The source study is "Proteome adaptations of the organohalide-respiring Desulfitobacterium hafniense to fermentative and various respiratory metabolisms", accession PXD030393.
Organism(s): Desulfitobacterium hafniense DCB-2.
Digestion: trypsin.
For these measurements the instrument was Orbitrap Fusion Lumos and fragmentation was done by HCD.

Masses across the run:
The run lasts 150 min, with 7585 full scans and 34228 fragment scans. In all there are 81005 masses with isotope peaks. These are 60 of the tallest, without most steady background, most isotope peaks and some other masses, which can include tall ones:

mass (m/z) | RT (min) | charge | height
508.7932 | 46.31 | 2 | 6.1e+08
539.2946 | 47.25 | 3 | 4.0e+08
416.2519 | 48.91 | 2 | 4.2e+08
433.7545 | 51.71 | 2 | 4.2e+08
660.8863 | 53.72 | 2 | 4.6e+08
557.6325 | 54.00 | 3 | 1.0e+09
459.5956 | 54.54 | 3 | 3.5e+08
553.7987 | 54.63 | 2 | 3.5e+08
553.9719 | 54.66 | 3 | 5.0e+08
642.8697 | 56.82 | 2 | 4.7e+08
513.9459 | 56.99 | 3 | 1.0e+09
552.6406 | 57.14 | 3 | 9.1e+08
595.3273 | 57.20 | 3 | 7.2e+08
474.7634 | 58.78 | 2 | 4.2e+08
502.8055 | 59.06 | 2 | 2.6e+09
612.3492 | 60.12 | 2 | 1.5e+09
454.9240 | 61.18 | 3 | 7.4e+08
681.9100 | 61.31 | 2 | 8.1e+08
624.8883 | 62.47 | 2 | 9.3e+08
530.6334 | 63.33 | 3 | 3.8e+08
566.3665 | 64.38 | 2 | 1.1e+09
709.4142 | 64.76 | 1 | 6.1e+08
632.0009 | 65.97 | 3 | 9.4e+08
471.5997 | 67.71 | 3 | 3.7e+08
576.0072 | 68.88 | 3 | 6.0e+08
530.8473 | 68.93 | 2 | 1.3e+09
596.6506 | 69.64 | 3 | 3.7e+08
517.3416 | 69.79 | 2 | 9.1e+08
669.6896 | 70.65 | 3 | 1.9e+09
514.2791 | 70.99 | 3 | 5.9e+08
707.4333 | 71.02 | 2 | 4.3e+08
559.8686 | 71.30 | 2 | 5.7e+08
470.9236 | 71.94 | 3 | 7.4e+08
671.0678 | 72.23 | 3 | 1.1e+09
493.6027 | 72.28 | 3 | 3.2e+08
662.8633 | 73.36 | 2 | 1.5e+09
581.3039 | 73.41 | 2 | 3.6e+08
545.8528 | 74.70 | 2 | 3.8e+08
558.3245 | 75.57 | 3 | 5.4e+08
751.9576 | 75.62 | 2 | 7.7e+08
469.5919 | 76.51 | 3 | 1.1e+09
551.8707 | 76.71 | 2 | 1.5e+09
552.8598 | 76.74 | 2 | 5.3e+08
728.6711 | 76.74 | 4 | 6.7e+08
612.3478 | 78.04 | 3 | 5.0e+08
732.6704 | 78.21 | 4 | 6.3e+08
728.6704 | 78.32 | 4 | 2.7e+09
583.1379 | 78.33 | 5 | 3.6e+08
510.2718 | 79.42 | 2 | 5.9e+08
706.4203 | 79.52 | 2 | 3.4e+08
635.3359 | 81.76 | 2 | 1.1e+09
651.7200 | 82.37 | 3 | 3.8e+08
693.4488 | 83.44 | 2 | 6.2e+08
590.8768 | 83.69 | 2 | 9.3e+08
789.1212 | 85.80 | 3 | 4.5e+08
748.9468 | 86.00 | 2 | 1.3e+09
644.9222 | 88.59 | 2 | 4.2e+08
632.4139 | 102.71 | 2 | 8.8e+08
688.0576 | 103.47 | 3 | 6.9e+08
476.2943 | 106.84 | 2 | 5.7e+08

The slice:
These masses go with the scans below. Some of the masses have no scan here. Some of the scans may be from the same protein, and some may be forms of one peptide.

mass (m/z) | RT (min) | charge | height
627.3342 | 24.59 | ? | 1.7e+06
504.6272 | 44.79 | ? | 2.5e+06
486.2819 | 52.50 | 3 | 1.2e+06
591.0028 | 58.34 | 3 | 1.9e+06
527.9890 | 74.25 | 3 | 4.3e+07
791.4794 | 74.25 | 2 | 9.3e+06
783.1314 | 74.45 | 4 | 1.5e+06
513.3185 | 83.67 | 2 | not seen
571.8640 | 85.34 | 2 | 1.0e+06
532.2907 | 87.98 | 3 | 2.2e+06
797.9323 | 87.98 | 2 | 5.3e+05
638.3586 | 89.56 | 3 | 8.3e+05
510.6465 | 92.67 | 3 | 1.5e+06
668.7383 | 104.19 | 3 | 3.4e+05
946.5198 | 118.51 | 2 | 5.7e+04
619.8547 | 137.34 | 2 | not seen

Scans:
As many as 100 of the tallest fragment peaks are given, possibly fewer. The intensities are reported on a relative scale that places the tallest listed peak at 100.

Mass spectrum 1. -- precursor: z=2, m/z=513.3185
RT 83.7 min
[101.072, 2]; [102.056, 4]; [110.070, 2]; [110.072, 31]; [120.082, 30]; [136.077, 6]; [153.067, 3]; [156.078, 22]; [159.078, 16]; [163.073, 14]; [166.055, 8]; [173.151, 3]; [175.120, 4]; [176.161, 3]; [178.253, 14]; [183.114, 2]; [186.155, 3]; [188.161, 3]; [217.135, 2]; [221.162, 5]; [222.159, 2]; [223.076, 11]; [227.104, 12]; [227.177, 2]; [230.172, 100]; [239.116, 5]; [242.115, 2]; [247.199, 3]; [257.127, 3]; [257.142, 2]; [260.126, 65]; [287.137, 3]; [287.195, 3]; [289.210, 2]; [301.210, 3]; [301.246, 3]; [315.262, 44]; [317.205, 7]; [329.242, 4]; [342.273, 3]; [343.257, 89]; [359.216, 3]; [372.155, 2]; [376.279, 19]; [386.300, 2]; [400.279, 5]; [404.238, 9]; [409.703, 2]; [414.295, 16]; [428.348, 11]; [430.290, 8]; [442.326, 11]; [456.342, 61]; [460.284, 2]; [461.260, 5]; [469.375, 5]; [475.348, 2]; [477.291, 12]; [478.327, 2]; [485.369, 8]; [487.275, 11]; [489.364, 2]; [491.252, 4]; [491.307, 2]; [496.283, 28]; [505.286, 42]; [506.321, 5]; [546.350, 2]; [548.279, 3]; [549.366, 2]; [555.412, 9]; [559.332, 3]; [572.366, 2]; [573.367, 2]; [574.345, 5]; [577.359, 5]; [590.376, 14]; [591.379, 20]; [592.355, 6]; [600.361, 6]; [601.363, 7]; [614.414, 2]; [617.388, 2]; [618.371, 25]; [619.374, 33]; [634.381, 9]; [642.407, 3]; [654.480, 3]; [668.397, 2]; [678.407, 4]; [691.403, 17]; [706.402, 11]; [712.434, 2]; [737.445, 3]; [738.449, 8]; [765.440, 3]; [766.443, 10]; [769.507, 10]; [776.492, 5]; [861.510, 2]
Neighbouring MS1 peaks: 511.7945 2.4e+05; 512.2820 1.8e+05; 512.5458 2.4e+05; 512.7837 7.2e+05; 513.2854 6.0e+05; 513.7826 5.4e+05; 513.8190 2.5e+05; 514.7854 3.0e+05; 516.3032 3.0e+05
Fragment matches: 110.072 = H immonium, 156.078 = y1, 230.172 = tag ion, 239.116 = y2-H2O, 257.127 = y2, 315.262 = a1, 343.257 = b1, 372.155 = y3, 442.326 = b2, 555.412 = b3, 654.480 = b4, 769.507 = b5
Proposed peptide: (tmt)-IVLVDTH (95%)

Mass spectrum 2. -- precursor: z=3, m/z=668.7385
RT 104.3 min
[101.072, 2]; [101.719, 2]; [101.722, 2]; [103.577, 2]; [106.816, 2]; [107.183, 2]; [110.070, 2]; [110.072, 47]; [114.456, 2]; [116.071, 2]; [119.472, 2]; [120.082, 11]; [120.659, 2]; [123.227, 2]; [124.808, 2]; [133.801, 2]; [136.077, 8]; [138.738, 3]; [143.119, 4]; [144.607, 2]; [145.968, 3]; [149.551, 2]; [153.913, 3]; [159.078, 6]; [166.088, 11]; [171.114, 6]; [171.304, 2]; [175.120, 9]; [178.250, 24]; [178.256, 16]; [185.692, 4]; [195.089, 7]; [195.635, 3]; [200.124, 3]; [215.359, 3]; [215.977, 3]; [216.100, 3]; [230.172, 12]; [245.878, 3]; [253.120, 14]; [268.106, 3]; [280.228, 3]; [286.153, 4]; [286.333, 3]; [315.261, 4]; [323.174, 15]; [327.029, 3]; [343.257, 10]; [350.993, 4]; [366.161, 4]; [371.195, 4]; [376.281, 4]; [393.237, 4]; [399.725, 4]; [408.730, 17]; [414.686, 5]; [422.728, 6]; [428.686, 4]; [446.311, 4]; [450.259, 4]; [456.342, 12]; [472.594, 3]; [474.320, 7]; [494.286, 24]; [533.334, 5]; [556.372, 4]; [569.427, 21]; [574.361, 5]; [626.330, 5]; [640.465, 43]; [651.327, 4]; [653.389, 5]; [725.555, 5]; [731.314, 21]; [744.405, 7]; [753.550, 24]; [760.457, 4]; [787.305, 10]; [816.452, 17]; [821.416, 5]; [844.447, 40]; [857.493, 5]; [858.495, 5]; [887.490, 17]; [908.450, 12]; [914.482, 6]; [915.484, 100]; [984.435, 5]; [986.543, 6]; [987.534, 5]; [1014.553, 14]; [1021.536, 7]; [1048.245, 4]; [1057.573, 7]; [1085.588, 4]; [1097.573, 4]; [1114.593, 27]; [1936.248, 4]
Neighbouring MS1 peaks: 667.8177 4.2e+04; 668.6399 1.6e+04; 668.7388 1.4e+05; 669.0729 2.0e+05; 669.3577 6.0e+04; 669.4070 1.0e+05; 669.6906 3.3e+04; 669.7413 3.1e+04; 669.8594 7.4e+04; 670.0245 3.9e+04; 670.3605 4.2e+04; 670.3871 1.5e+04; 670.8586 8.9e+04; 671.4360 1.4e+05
Fragment matches: 101.072 = Q immonium, 110.072 = H immonium, 175.120 = y1, 230.172 = tag ion, 286.153 = y2-NH3, 315.261 = a1, 343.257 = b1, 371.195 = int. ELQ, 456.342 = b2, 474.320 = b7^2, 569.427 = b3, 574.361 = b9^2, 626.330 = y11^2, 640.465 = b4, 725.555 = a5, 744.405 = y6, 753.550 = b5, 857.493 = y7, 858.495 = y7 iso1, 986.543 = y8, 1057.573 = y9, 1097.573 = y10-NH3, 1114.593 = y10
Proposed peptide: (tmt)-LLLALHGAELQEIAQR (99%)

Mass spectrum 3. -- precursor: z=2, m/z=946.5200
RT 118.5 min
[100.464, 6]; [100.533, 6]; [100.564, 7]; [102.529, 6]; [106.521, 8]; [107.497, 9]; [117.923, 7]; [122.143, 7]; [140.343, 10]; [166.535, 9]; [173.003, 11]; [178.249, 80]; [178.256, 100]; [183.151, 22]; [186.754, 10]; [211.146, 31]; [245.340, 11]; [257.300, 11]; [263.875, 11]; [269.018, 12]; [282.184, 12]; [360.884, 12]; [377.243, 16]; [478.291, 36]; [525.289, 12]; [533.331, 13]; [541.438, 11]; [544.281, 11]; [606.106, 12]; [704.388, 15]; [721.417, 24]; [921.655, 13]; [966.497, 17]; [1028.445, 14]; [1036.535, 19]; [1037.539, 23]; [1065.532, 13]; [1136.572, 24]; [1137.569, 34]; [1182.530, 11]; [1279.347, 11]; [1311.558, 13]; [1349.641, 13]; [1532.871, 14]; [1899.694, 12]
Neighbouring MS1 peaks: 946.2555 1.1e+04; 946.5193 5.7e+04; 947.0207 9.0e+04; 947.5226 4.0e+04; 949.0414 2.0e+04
Fragment matches: no ion series assigned
Proposed peptide: unassigned

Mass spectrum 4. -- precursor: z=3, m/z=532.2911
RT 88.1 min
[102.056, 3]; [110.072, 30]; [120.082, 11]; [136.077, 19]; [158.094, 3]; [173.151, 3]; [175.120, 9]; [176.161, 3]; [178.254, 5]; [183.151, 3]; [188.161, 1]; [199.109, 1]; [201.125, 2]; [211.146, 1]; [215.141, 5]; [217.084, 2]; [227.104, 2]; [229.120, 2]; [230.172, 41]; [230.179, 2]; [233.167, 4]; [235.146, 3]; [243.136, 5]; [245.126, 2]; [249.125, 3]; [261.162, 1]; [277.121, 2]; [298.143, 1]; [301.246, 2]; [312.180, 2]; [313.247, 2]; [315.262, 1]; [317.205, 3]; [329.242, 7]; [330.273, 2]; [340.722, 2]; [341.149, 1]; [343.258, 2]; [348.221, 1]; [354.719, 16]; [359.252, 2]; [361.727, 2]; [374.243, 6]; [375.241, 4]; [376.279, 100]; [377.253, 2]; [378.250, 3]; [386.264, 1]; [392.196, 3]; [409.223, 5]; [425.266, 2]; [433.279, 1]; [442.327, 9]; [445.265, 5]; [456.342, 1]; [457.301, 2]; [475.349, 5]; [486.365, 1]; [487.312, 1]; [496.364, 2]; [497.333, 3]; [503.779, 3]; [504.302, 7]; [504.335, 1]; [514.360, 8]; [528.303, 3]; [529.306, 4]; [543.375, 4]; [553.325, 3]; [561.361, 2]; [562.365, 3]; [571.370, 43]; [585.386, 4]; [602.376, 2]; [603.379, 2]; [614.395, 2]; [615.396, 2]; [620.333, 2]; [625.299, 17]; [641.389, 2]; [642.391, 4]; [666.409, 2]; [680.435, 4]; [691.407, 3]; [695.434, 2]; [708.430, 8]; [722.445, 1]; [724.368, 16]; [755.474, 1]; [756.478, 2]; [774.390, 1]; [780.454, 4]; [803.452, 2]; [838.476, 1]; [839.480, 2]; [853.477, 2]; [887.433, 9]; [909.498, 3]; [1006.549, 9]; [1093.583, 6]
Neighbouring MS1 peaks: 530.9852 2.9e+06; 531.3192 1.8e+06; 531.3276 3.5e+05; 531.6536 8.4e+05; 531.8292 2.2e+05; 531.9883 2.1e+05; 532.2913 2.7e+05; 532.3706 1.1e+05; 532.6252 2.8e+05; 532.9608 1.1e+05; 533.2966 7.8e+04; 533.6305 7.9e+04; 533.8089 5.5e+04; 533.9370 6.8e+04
Fragment matches: 102.056 = E immonium, 110.072 = H immonium, 120.082 = F immonium, 136.077 = Y immonium, 158.094 = y1-NH3, 175.120 = y1, 230.172 = tag ion, 245.126 = y2-NH3, 301.246 = a1, 329.242 = b1, 354.719 = b4^2, 392.196 = y3-NH3, 409.223 = y3, 442.327 = b2, 529.306 = b7^2, 543.375 = a3, 571.370 = b3, 625.299 = y5, 680.435 = a4, 708.430 = b4, 724.368 = y6, 853.477 = b5-H2O, 887.433 = y7
Proposed peptide: (tmt)-VLEHYVSEFSR (99%)

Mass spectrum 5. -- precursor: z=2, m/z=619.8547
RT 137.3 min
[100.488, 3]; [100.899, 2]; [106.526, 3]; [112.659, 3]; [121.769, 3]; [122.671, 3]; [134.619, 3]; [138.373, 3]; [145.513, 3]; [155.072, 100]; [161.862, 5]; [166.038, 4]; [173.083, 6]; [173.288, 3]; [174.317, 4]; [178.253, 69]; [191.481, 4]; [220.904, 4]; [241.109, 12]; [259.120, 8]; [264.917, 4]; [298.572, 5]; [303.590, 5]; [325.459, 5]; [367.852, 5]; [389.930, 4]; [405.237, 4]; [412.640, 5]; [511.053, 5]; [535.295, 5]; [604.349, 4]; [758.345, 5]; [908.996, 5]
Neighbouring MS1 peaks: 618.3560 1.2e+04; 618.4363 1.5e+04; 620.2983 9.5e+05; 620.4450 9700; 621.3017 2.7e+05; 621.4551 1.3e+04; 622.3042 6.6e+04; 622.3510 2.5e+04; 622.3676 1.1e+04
Fragment matches: no ion series assigned
Proposed peptide: no confident match

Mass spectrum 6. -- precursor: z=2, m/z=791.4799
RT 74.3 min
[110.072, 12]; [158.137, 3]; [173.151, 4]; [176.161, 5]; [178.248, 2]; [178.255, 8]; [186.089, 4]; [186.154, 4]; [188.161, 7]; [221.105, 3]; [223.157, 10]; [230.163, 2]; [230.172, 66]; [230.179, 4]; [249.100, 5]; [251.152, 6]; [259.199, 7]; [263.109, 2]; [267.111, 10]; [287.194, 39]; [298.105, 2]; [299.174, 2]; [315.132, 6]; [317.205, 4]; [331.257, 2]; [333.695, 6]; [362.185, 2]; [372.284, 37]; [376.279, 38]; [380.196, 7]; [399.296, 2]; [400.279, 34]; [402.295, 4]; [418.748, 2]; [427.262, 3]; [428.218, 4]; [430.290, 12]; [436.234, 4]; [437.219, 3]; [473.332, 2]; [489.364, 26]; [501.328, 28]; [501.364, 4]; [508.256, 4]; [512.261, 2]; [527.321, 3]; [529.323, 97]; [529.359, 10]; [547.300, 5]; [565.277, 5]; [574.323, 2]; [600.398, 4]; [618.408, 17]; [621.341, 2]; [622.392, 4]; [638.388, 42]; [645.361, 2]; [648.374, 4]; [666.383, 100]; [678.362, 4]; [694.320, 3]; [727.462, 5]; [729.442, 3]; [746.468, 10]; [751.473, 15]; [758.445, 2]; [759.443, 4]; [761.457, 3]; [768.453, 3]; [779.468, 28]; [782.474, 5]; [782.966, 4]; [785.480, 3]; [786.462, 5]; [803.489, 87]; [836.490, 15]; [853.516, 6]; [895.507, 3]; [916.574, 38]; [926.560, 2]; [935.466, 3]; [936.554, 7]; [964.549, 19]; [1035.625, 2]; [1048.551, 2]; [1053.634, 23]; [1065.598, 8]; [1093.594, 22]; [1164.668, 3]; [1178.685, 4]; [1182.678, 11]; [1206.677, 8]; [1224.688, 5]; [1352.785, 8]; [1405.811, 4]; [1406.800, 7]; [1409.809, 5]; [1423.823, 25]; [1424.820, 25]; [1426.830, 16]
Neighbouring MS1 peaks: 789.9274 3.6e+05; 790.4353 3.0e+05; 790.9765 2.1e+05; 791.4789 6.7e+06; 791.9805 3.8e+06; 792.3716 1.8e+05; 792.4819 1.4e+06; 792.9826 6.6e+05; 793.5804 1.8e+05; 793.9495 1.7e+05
Fragment matches: 110.072 = H immonium, 186.089 = int. GQ, 223.157 = int. HI-CO, 230.172 = tag ion, 249.100 = int. EH-H2O, 251.152 = int. HI, 259.199 = a1, 267.111 = int. EH, 287.194 = b1, 299.174 = int. IGQ, 315.132 = int. GQE, 362.185 = int. IEH-H2O, 372.284 = a2, 376.279 = y1, 380.196 = int. IEH, 400.279 = b2, 418.748 = b6^2, 428.218 = int. IGQE, 436.234 = int. HIGQ, 437.219 = int. EHIG, 489.364 = y2, 501.328 = a3, 527.321 = y7^2, 529.323 = b3, 547.300 = b8^2, 600.398 = y3-H2O, 618.408 = y3, 638.388 = a4, 666.383 = b4, 729.442 = y4-NH3, 746.468 = y4, 751.473 = a5, 761.457 = b5-H2O, 779.468 = b5, 782.474 = precursor-H2O^2, 782.966 = precursor-NH3^2, 785.480 = y5-H2O, 786.462 = y5-NH3, 803.489 = y5, 836.490 = b6, 916.574 = y6, 936.554 = a7, 964.549 = b7, 1035.625 = y7-H2O, 1053.634 = y7, 1065.598 = a8, 1093.594 = b8, 1164.668 = y8-H2O, 1178.685 = a9, 1182.678 = y8, 1206.677 = b9
Proposed peptide: (tmt)-GIEHIGQELK(tmt) (99%)

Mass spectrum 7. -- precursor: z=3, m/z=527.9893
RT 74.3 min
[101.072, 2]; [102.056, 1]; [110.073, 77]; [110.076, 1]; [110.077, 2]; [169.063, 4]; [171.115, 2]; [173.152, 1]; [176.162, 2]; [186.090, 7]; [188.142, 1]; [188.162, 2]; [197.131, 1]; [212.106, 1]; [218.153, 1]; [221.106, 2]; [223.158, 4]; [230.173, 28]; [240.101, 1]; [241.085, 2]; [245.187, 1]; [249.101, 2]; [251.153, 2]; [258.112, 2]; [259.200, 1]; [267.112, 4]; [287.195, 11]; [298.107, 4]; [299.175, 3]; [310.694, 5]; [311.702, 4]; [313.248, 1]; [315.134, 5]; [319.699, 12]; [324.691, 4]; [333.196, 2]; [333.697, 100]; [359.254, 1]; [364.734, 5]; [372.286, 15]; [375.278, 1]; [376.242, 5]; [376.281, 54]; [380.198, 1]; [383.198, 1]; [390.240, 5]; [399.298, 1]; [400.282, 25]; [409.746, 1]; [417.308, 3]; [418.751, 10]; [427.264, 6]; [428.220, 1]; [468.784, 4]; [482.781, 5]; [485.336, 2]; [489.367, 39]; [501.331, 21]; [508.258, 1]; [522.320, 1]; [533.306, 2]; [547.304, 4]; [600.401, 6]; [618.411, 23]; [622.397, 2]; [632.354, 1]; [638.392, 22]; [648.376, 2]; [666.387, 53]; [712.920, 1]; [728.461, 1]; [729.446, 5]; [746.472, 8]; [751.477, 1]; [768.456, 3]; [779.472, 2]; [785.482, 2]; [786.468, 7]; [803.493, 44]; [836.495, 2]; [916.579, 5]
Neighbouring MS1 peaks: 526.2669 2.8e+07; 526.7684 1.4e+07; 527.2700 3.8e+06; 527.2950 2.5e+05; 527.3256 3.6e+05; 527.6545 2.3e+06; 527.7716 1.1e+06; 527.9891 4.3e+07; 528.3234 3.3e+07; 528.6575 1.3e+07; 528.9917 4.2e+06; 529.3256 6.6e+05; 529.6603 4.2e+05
Same neutral mass as scan 6, at another charge and at about the same time. The peaks in common include that scan's b6^2, b8^2, y1, y2, y3, y4, y5 and y6.
Fragment matches: 101.072 = Q immonium, 102.056 = E immonium, 110.073 = H immonium, 171.115 = int. IG, 186.090 = int. GQ, 223.158 = int. HI-CO, 230.173 = tag ion, 240.101 = int. QE-H2O, 245.187 = y2^2, 249.101 = int. EH-H2O, 251.153 = int. HI, 258.112 = int. QE, 259.200 = a1, 267.112 = int. EH, 287.195 = b1, 299.175 = int. IGQ, 315.134 = int. GQE, 324.691 = b4-H2O^2, 333.697 = b4^2, 359.254 = y1-NH3, 364.734 = y4-H2O^2, 372.286 = a2, 376.281 = y1, 380.198 = int. IEH, 390.240 = b5^2, 400.282 = b2, 409.746 = b6-H2O^2, 418.751 = b6^2, 428.220 = int. IGQE, 482.781 = b7^2, 489.367 = y2, 501.331 = a3, 522.320 = precursor-NH3^3, 547.304 = b8^2, 600.401 = y3-H2O, 618.411 = y3, 638.392 = a4, 666.387 = b4, 728.461 = y4-H2O, 729.446 = y4-NH3, 746.472 = y4, 751.477 = a5, 779.472 = b5, 785.482 = y5-H2O, 786.468 = y5-NH3, 803.493 = y5, 836.495 = b6, 916.579 = y6
Proposed peptide: (tmt)-GIEHIGQELK(tmt) (99%)

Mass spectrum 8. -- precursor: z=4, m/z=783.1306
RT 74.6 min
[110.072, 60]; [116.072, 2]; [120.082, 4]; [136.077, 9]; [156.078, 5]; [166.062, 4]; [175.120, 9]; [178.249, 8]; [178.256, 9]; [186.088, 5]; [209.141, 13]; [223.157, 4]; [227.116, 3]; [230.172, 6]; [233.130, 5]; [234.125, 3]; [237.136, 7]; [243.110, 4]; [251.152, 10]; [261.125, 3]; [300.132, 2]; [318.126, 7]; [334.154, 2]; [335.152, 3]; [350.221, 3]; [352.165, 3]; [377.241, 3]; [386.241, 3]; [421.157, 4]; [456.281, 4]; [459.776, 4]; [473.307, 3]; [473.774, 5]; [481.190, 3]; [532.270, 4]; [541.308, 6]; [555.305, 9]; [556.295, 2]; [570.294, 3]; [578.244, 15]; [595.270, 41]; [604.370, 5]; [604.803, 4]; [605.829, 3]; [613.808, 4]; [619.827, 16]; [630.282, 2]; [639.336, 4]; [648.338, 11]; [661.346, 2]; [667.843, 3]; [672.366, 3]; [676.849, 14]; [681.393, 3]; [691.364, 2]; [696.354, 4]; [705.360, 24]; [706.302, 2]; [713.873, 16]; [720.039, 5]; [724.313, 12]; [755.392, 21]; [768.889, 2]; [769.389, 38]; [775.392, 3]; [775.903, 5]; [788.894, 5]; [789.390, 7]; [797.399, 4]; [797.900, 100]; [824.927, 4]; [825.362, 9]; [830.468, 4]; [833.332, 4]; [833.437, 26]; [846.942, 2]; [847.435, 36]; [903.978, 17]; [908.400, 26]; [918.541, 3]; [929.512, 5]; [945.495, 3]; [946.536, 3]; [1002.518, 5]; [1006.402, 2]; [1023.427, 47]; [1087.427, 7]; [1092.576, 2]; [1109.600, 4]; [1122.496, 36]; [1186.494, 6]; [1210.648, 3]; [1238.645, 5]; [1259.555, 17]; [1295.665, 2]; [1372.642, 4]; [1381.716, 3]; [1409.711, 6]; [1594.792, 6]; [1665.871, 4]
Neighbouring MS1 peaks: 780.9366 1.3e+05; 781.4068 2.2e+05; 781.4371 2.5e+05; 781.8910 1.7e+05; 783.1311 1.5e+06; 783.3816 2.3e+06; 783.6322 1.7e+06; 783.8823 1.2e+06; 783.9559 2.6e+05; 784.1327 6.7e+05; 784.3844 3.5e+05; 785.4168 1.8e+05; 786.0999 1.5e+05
Fragment matches: 110.072 = H immonium, 120.082 = F immonium, 136.077 = Y immonium, 175.120 = y1, 186.088 = int. GQ, 209.141 = int. HV-CO, 223.157 = int. LH-CO, 230.172 = tag ion, 233.130 = int. PY-CO, 237.136 = int. HV, 243.110 = int. GGQ, 251.152 = int. LH, 261.125 = int. PY, 300.132 = int. GGGQ, 318.126 = y2-NH3, 335.152 = y2, 350.221 = int. VLH, 352.165 = int. HVD, 421.157 = int. PYC(cam), 456.281 = b2-NH3, 473.307 = b2, 473.774 = b6^2, 481.190 = y3-NH3, 555.305 = b7^2, 578.244 = y4-NH3, 595.270 = y4, 619.827 = b8^2, 639.336 = b9-H2O^2, 648.338 = b9^2, 667.843 = b10-H2O^2, 676.849 = b10^2, 681.393 = b4-NH3, 696.354 = b11-H2O^2, 705.360 = b11^2, 706.302 = y5-H2O, 720.039 = b18^3, 724.313 = y5, 769.389 = b12^2, 788.894 = b13-H2O^2, 789.390 = b13-NH3^2, 797.900 = b13^2, 825.362 = y6, 847.435 = b14^2, 903.978 = b15^2, 908.400 = y7-CH4SO, 918.541 = a6, 929.512 = b6-NH3, 946.536 = b6, 1023.427 = y8-CH4SO, 1087.427 = y8, 1092.576 = b7-NH3, 1109.600 = b7, 1122.496 = y9-CH4SO, 1186.494 = y9, 1210.648 = a8, 1238.645 = b8, 1259.555 = y10-CH4SO, 1295.665 = b9, 1372.642 = y11-CH4SO, 1381.716 = a11, 1409.711 = b11, 1594.792 = b13
Proposed peptide: (tmt)-SRPQTFYEGGGQGVLHVDM(ox)TEPYC(cam)R (99%)

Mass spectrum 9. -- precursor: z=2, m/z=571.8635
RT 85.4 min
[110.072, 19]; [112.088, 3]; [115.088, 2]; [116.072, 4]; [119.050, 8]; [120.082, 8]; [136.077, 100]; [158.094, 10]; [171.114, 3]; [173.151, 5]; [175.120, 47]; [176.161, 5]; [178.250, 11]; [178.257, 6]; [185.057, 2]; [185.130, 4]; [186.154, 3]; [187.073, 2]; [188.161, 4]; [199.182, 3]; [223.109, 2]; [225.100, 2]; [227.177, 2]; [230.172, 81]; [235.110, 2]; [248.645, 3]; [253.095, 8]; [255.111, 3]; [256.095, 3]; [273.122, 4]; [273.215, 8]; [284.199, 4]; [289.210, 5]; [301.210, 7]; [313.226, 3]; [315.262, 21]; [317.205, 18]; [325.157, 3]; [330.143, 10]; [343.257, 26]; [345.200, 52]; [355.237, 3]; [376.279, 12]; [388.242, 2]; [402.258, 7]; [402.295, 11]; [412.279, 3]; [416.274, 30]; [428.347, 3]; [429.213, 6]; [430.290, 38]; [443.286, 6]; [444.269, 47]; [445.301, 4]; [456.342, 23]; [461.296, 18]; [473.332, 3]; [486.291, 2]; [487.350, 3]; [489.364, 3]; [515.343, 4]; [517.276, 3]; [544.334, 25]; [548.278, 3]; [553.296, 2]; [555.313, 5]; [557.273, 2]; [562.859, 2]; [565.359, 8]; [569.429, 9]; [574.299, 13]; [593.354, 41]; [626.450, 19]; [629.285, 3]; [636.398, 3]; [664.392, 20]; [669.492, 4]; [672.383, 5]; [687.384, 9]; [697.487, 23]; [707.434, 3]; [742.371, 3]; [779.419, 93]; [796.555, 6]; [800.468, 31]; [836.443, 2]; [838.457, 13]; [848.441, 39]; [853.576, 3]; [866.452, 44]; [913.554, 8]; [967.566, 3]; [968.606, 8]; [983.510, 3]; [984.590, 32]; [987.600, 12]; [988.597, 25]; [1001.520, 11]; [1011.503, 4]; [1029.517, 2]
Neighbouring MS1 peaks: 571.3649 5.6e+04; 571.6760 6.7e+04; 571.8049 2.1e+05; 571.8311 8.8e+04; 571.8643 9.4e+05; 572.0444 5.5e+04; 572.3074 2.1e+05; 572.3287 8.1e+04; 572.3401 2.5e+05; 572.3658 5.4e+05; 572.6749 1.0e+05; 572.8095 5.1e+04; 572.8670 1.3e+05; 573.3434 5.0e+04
Fragment matches: 112.088 = R-NH3 immonium, 158.094 = y1-NH3, 175.120 = y1, 230.172 = tag ion, 273.122 = y2-NH3, 284.199 = int. IIG, 315.262 = a1, 330.143 = y3-NH3, 343.257 = b1, 355.237 = int. IIGA, 428.347 = a2, 429.213 = y4-NH3, 456.342 = b2, 517.276 = y5, 557.273 = y6-NH3, 562.859 = precursor-H2O^2, 569.429 = b3, 574.299 = y6, 626.450 = b4, 669.492 = a5, 687.384 = y7, 697.487 = b5, 796.555 = b6, 800.468 = y8, 853.576 = b7, 968.606 = b8
Proposed peptide: (tmt)-IIIGAVGDR (99%)

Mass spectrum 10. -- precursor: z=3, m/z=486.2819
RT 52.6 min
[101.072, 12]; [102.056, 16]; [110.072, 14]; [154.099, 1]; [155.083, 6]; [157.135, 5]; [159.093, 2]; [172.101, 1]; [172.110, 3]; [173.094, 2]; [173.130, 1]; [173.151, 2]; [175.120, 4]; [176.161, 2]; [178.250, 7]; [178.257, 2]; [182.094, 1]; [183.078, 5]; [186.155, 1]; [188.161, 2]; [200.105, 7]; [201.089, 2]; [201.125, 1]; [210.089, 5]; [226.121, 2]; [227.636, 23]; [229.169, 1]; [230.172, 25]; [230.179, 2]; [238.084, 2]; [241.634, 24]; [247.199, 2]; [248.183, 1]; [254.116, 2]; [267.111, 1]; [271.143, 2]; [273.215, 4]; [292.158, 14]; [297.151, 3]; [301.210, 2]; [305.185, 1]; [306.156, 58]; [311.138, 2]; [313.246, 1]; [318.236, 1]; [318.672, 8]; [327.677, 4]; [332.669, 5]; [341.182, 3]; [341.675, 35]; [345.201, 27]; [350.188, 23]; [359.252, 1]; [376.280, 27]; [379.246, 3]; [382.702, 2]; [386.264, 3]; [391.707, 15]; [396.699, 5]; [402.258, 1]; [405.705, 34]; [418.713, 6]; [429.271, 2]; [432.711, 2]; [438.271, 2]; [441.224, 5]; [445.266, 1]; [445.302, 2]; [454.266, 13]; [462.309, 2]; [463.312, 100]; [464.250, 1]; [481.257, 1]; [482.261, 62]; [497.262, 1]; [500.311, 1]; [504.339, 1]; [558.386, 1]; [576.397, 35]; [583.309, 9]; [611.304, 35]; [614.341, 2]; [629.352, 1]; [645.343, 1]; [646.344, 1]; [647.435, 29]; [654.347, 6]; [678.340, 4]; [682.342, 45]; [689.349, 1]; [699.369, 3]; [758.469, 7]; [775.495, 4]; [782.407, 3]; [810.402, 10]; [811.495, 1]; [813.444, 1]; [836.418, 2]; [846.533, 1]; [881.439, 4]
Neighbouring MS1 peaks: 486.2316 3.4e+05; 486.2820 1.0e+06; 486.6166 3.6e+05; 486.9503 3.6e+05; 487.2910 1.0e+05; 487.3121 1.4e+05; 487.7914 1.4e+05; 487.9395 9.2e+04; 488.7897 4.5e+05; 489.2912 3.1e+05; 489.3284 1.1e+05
Fragment matches: 101.072 = Q immonium, 102.056 = E immonium, 110.072 = H immonium, 172.110 = int. AQ-CO, 173.094 = int. EA-CO, 173.130 = int. IS-CO, 183.078 = int. EA-H2O, 200.105 = int. AQ, 201.089 = int. EA, 201.125 = int. IS, 230.172 = tag ion, 241.634 = b2^2, 267.111 = int. HE, 271.143 = int. AQA, 297.151 = b3-H2O^2, 306.156 = b3^2, 332.669 = b4-H2O^2, 341.675 = b4^2, 345.201 = b1, 359.252 = y1-NH3, 376.280 = y1, 379.246 = y5-H2O^2, 396.699 = b5-H2O^2, 405.705 = b5^2, 432.711 = b6-NH3^2, 441.224 = b6^2, 445.302 = y2-H2O, 454.266 = a2, 463.312 = y2, 464.250 = b2-H2O, 482.261 = b2, 558.386 = y3-H2O, 576.397 = y3, 583.309 = a3, 611.304 = b3, 647.435 = y4, 654.347 = a4, 682.342 = b4, 758.469 = y5-NH3, 775.495 = y5, 782.407 = a5, 810.402 = b5, 846.533 = y6, 881.439 = b6
Proposed peptide: (tmt)-DHEAQAISK(tmt) (99%)

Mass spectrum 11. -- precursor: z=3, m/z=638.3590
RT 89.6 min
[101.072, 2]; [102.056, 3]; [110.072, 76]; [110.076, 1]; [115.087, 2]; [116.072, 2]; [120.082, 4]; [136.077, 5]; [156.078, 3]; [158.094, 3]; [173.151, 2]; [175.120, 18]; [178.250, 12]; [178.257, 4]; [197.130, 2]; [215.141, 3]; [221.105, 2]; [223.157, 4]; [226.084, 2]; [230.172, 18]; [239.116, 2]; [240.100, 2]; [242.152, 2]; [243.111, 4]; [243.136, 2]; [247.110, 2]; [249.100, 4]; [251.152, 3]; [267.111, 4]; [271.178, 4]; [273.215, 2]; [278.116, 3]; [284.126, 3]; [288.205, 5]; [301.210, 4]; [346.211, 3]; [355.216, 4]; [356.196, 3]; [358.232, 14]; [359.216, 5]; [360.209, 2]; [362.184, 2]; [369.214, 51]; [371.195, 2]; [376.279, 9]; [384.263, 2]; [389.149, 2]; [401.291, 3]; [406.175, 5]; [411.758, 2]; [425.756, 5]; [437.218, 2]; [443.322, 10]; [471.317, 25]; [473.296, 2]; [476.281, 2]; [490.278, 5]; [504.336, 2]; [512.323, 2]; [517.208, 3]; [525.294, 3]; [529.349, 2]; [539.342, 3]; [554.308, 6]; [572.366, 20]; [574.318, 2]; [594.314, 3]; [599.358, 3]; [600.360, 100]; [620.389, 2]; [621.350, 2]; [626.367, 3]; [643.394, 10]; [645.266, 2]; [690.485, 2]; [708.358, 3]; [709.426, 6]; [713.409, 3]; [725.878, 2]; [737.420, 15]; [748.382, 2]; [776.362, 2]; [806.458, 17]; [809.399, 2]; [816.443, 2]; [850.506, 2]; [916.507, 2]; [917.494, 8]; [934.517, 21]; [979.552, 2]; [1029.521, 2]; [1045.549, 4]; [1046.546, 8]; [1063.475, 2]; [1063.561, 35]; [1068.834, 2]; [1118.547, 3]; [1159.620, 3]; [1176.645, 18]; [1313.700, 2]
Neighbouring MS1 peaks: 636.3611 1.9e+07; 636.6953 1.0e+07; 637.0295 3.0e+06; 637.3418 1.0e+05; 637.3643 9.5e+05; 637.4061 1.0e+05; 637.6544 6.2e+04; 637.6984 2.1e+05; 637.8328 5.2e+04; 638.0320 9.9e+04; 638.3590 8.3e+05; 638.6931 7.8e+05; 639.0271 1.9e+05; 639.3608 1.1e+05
Fragment matches: 101.072 = Q immonium, 102.056 = E immonium, 110.072 = H immonium, 136.077 = Y immonium, 158.094 = y1-NH3, 175.120 = y1, 215.141 = int. LE-CO, 223.157 = int. HL-CO, 230.172 = tag ion, 239.116 = int. EH-CO, 242.152 = int. QL, 243.111 = int. NQ, 243.136 = int. LE, 249.100 = int. EH-H2O, 251.152 = int. HL, 267.111 = int. EH, 271.178 = y2-NH3, 273.215 = a1, 278.116 = int. YN, 288.205 = y2, 301.210 = b1, 356.196 = int. NQL, 358.232 = b2, 360.209 = b5-H2O^2, 369.214 = b5^2, 371.195 = int. LEQ, 384.263 = y3-NH3, 401.291 = y3, 406.175 = int. QYN, 425.756 = b6^2, 437.218 = int. GLEH, 443.322 = a3, 471.317 = b3, 490.278 = b7^2, 512.323 = y4-NH3, 529.349 = y4, 554.308 = b8^2, 572.366 = a4, 600.360 = b4, 626.367 = y5-NH3, 643.394 = y5, 709.426 = a5, 737.420 = b5, 748.382 = b11-NH3^2, 806.458 = y6, 850.506 = b6, 917.494 = y7-NH3, 934.517 = y7, 979.552 = b7, 1045.549 = y8-H2O, 1063.561 = y8, 1159.620 = y9-NH3, 1176.645 = y9, 1313.700 = y10
Proposed peptide: (tmt)-AGLEHLEQYNQLLR (99%)

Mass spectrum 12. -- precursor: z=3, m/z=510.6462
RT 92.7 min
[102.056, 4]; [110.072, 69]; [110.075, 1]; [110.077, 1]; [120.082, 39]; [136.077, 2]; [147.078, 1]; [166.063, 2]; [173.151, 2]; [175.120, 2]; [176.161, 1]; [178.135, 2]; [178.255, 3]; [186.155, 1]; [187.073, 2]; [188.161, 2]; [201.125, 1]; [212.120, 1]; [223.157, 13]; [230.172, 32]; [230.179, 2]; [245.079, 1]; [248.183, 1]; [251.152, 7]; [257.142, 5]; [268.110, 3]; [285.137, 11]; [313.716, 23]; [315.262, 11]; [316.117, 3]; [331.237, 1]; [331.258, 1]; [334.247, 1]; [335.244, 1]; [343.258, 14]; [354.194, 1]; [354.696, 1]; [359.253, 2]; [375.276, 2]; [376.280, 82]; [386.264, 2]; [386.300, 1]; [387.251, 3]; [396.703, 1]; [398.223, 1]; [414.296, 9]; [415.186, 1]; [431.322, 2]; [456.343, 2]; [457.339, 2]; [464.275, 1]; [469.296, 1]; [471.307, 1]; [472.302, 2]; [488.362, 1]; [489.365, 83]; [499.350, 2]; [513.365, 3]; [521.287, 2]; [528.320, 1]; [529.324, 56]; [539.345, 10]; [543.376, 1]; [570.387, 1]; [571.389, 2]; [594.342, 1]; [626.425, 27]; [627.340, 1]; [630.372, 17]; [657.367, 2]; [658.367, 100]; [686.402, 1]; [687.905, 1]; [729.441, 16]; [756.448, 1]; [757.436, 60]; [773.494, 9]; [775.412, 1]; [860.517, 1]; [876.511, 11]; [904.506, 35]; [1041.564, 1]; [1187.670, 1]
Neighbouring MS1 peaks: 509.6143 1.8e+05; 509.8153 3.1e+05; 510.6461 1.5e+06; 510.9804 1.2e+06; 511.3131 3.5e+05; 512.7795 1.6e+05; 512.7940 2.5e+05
Fragment matches: 102.056 = E immonium, 110.072 = H immonium, 120.082 = F immonium, 187.073 = int. AD, 223.157 = int. HI-CO, 230.172 = tag ion, 245.079 = int. DE, 251.152 = int. HI, 257.142 = int. FH-CO, 285.137 = int. FH, 313.716 = y3^2, 315.262 = a1, 316.117 = int. ADE, 343.258 = b1, 359.253 = y1-NH3, 376.280 = y1, 386.300 = a2, 387.251 = y4^2, 398.223 = int. FHI, 414.296 = b2, 415.186 = int. ADEV, 489.365 = y2, 521.287 = b7^2, 529.324 = b3, 594.342 = y8^2, 626.425 = y3, 630.372 = a4, 658.367 = b4, 729.441 = a5, 757.436 = b5, 773.494 = y4, 876.511 = a6, 904.506 = b6, 1041.564 = b7, 1187.670 = y8
Proposed peptide: (tmt)-IADEVFHIK(tmt) (99%)

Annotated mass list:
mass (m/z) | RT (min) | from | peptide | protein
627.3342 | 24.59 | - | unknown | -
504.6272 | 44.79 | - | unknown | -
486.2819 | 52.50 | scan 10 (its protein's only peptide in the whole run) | (tmt)-DHEAQAISK(tmt) | Aldehyde dehydrogenase (B8FSK4) (rests on one peptide)
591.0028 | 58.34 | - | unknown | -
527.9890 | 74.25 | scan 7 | (tmt)-GIEHIGQELK(tmt) | Glycerol operon regulatory protein (B8FVI9)
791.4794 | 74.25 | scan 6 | (tmt)-GIEHIGQELK(tmt) | Glycerol operon regulatory protein (B8FVI9)
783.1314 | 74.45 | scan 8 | (tmt)-SRPQTFYEGGGQGVLHVDM(ox)TEPYC(cam)R | Probable 6-oxopurine nucleoside phosphorylase (B8FRM2)
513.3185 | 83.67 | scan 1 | (tmt)-IVLVDTH | Polynucleotide adenylyltransferase region (B8FPL4)
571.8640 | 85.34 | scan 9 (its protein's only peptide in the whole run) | (tmt)-IIIGAVGDR | Phospho-2-dehydro-3-deoxyheptonate aldolase (B8FPI0) (rests on one peptide)
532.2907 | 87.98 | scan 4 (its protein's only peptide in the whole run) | (tmt)-VLEHYVSEFSR | DegV family protein (B8FTB1) (rests on one peptide)
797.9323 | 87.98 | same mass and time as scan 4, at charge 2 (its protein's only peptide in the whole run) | (tmt)-VLEHYVSEFSR | DegV family protein (B8FTB1) (rests on one peptide)
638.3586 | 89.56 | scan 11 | (tmt)-AGLEHLEQYNQLLR | GCN5-related N-acetyltransferase (B8FYA7)
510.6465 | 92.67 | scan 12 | (tmt)-IADEVFHIK(tmt) | GCN5-related N-acetyltransferase (B8FYA7)
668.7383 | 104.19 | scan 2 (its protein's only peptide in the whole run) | (tmt)-LLLALHGAELQEIAQR | Homoserine dehydrogenase (B8G2C4) (rests on one peptide)
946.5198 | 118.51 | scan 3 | unknown | -
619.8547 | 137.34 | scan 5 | unknown | -

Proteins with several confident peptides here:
- Scans 11 and 12: 2 peptides of GCN5-related N-acetyltransferase (Dhaf_0931, B8FYA7). These scans cover residues 12-25 and 228-236 of its 403 residues.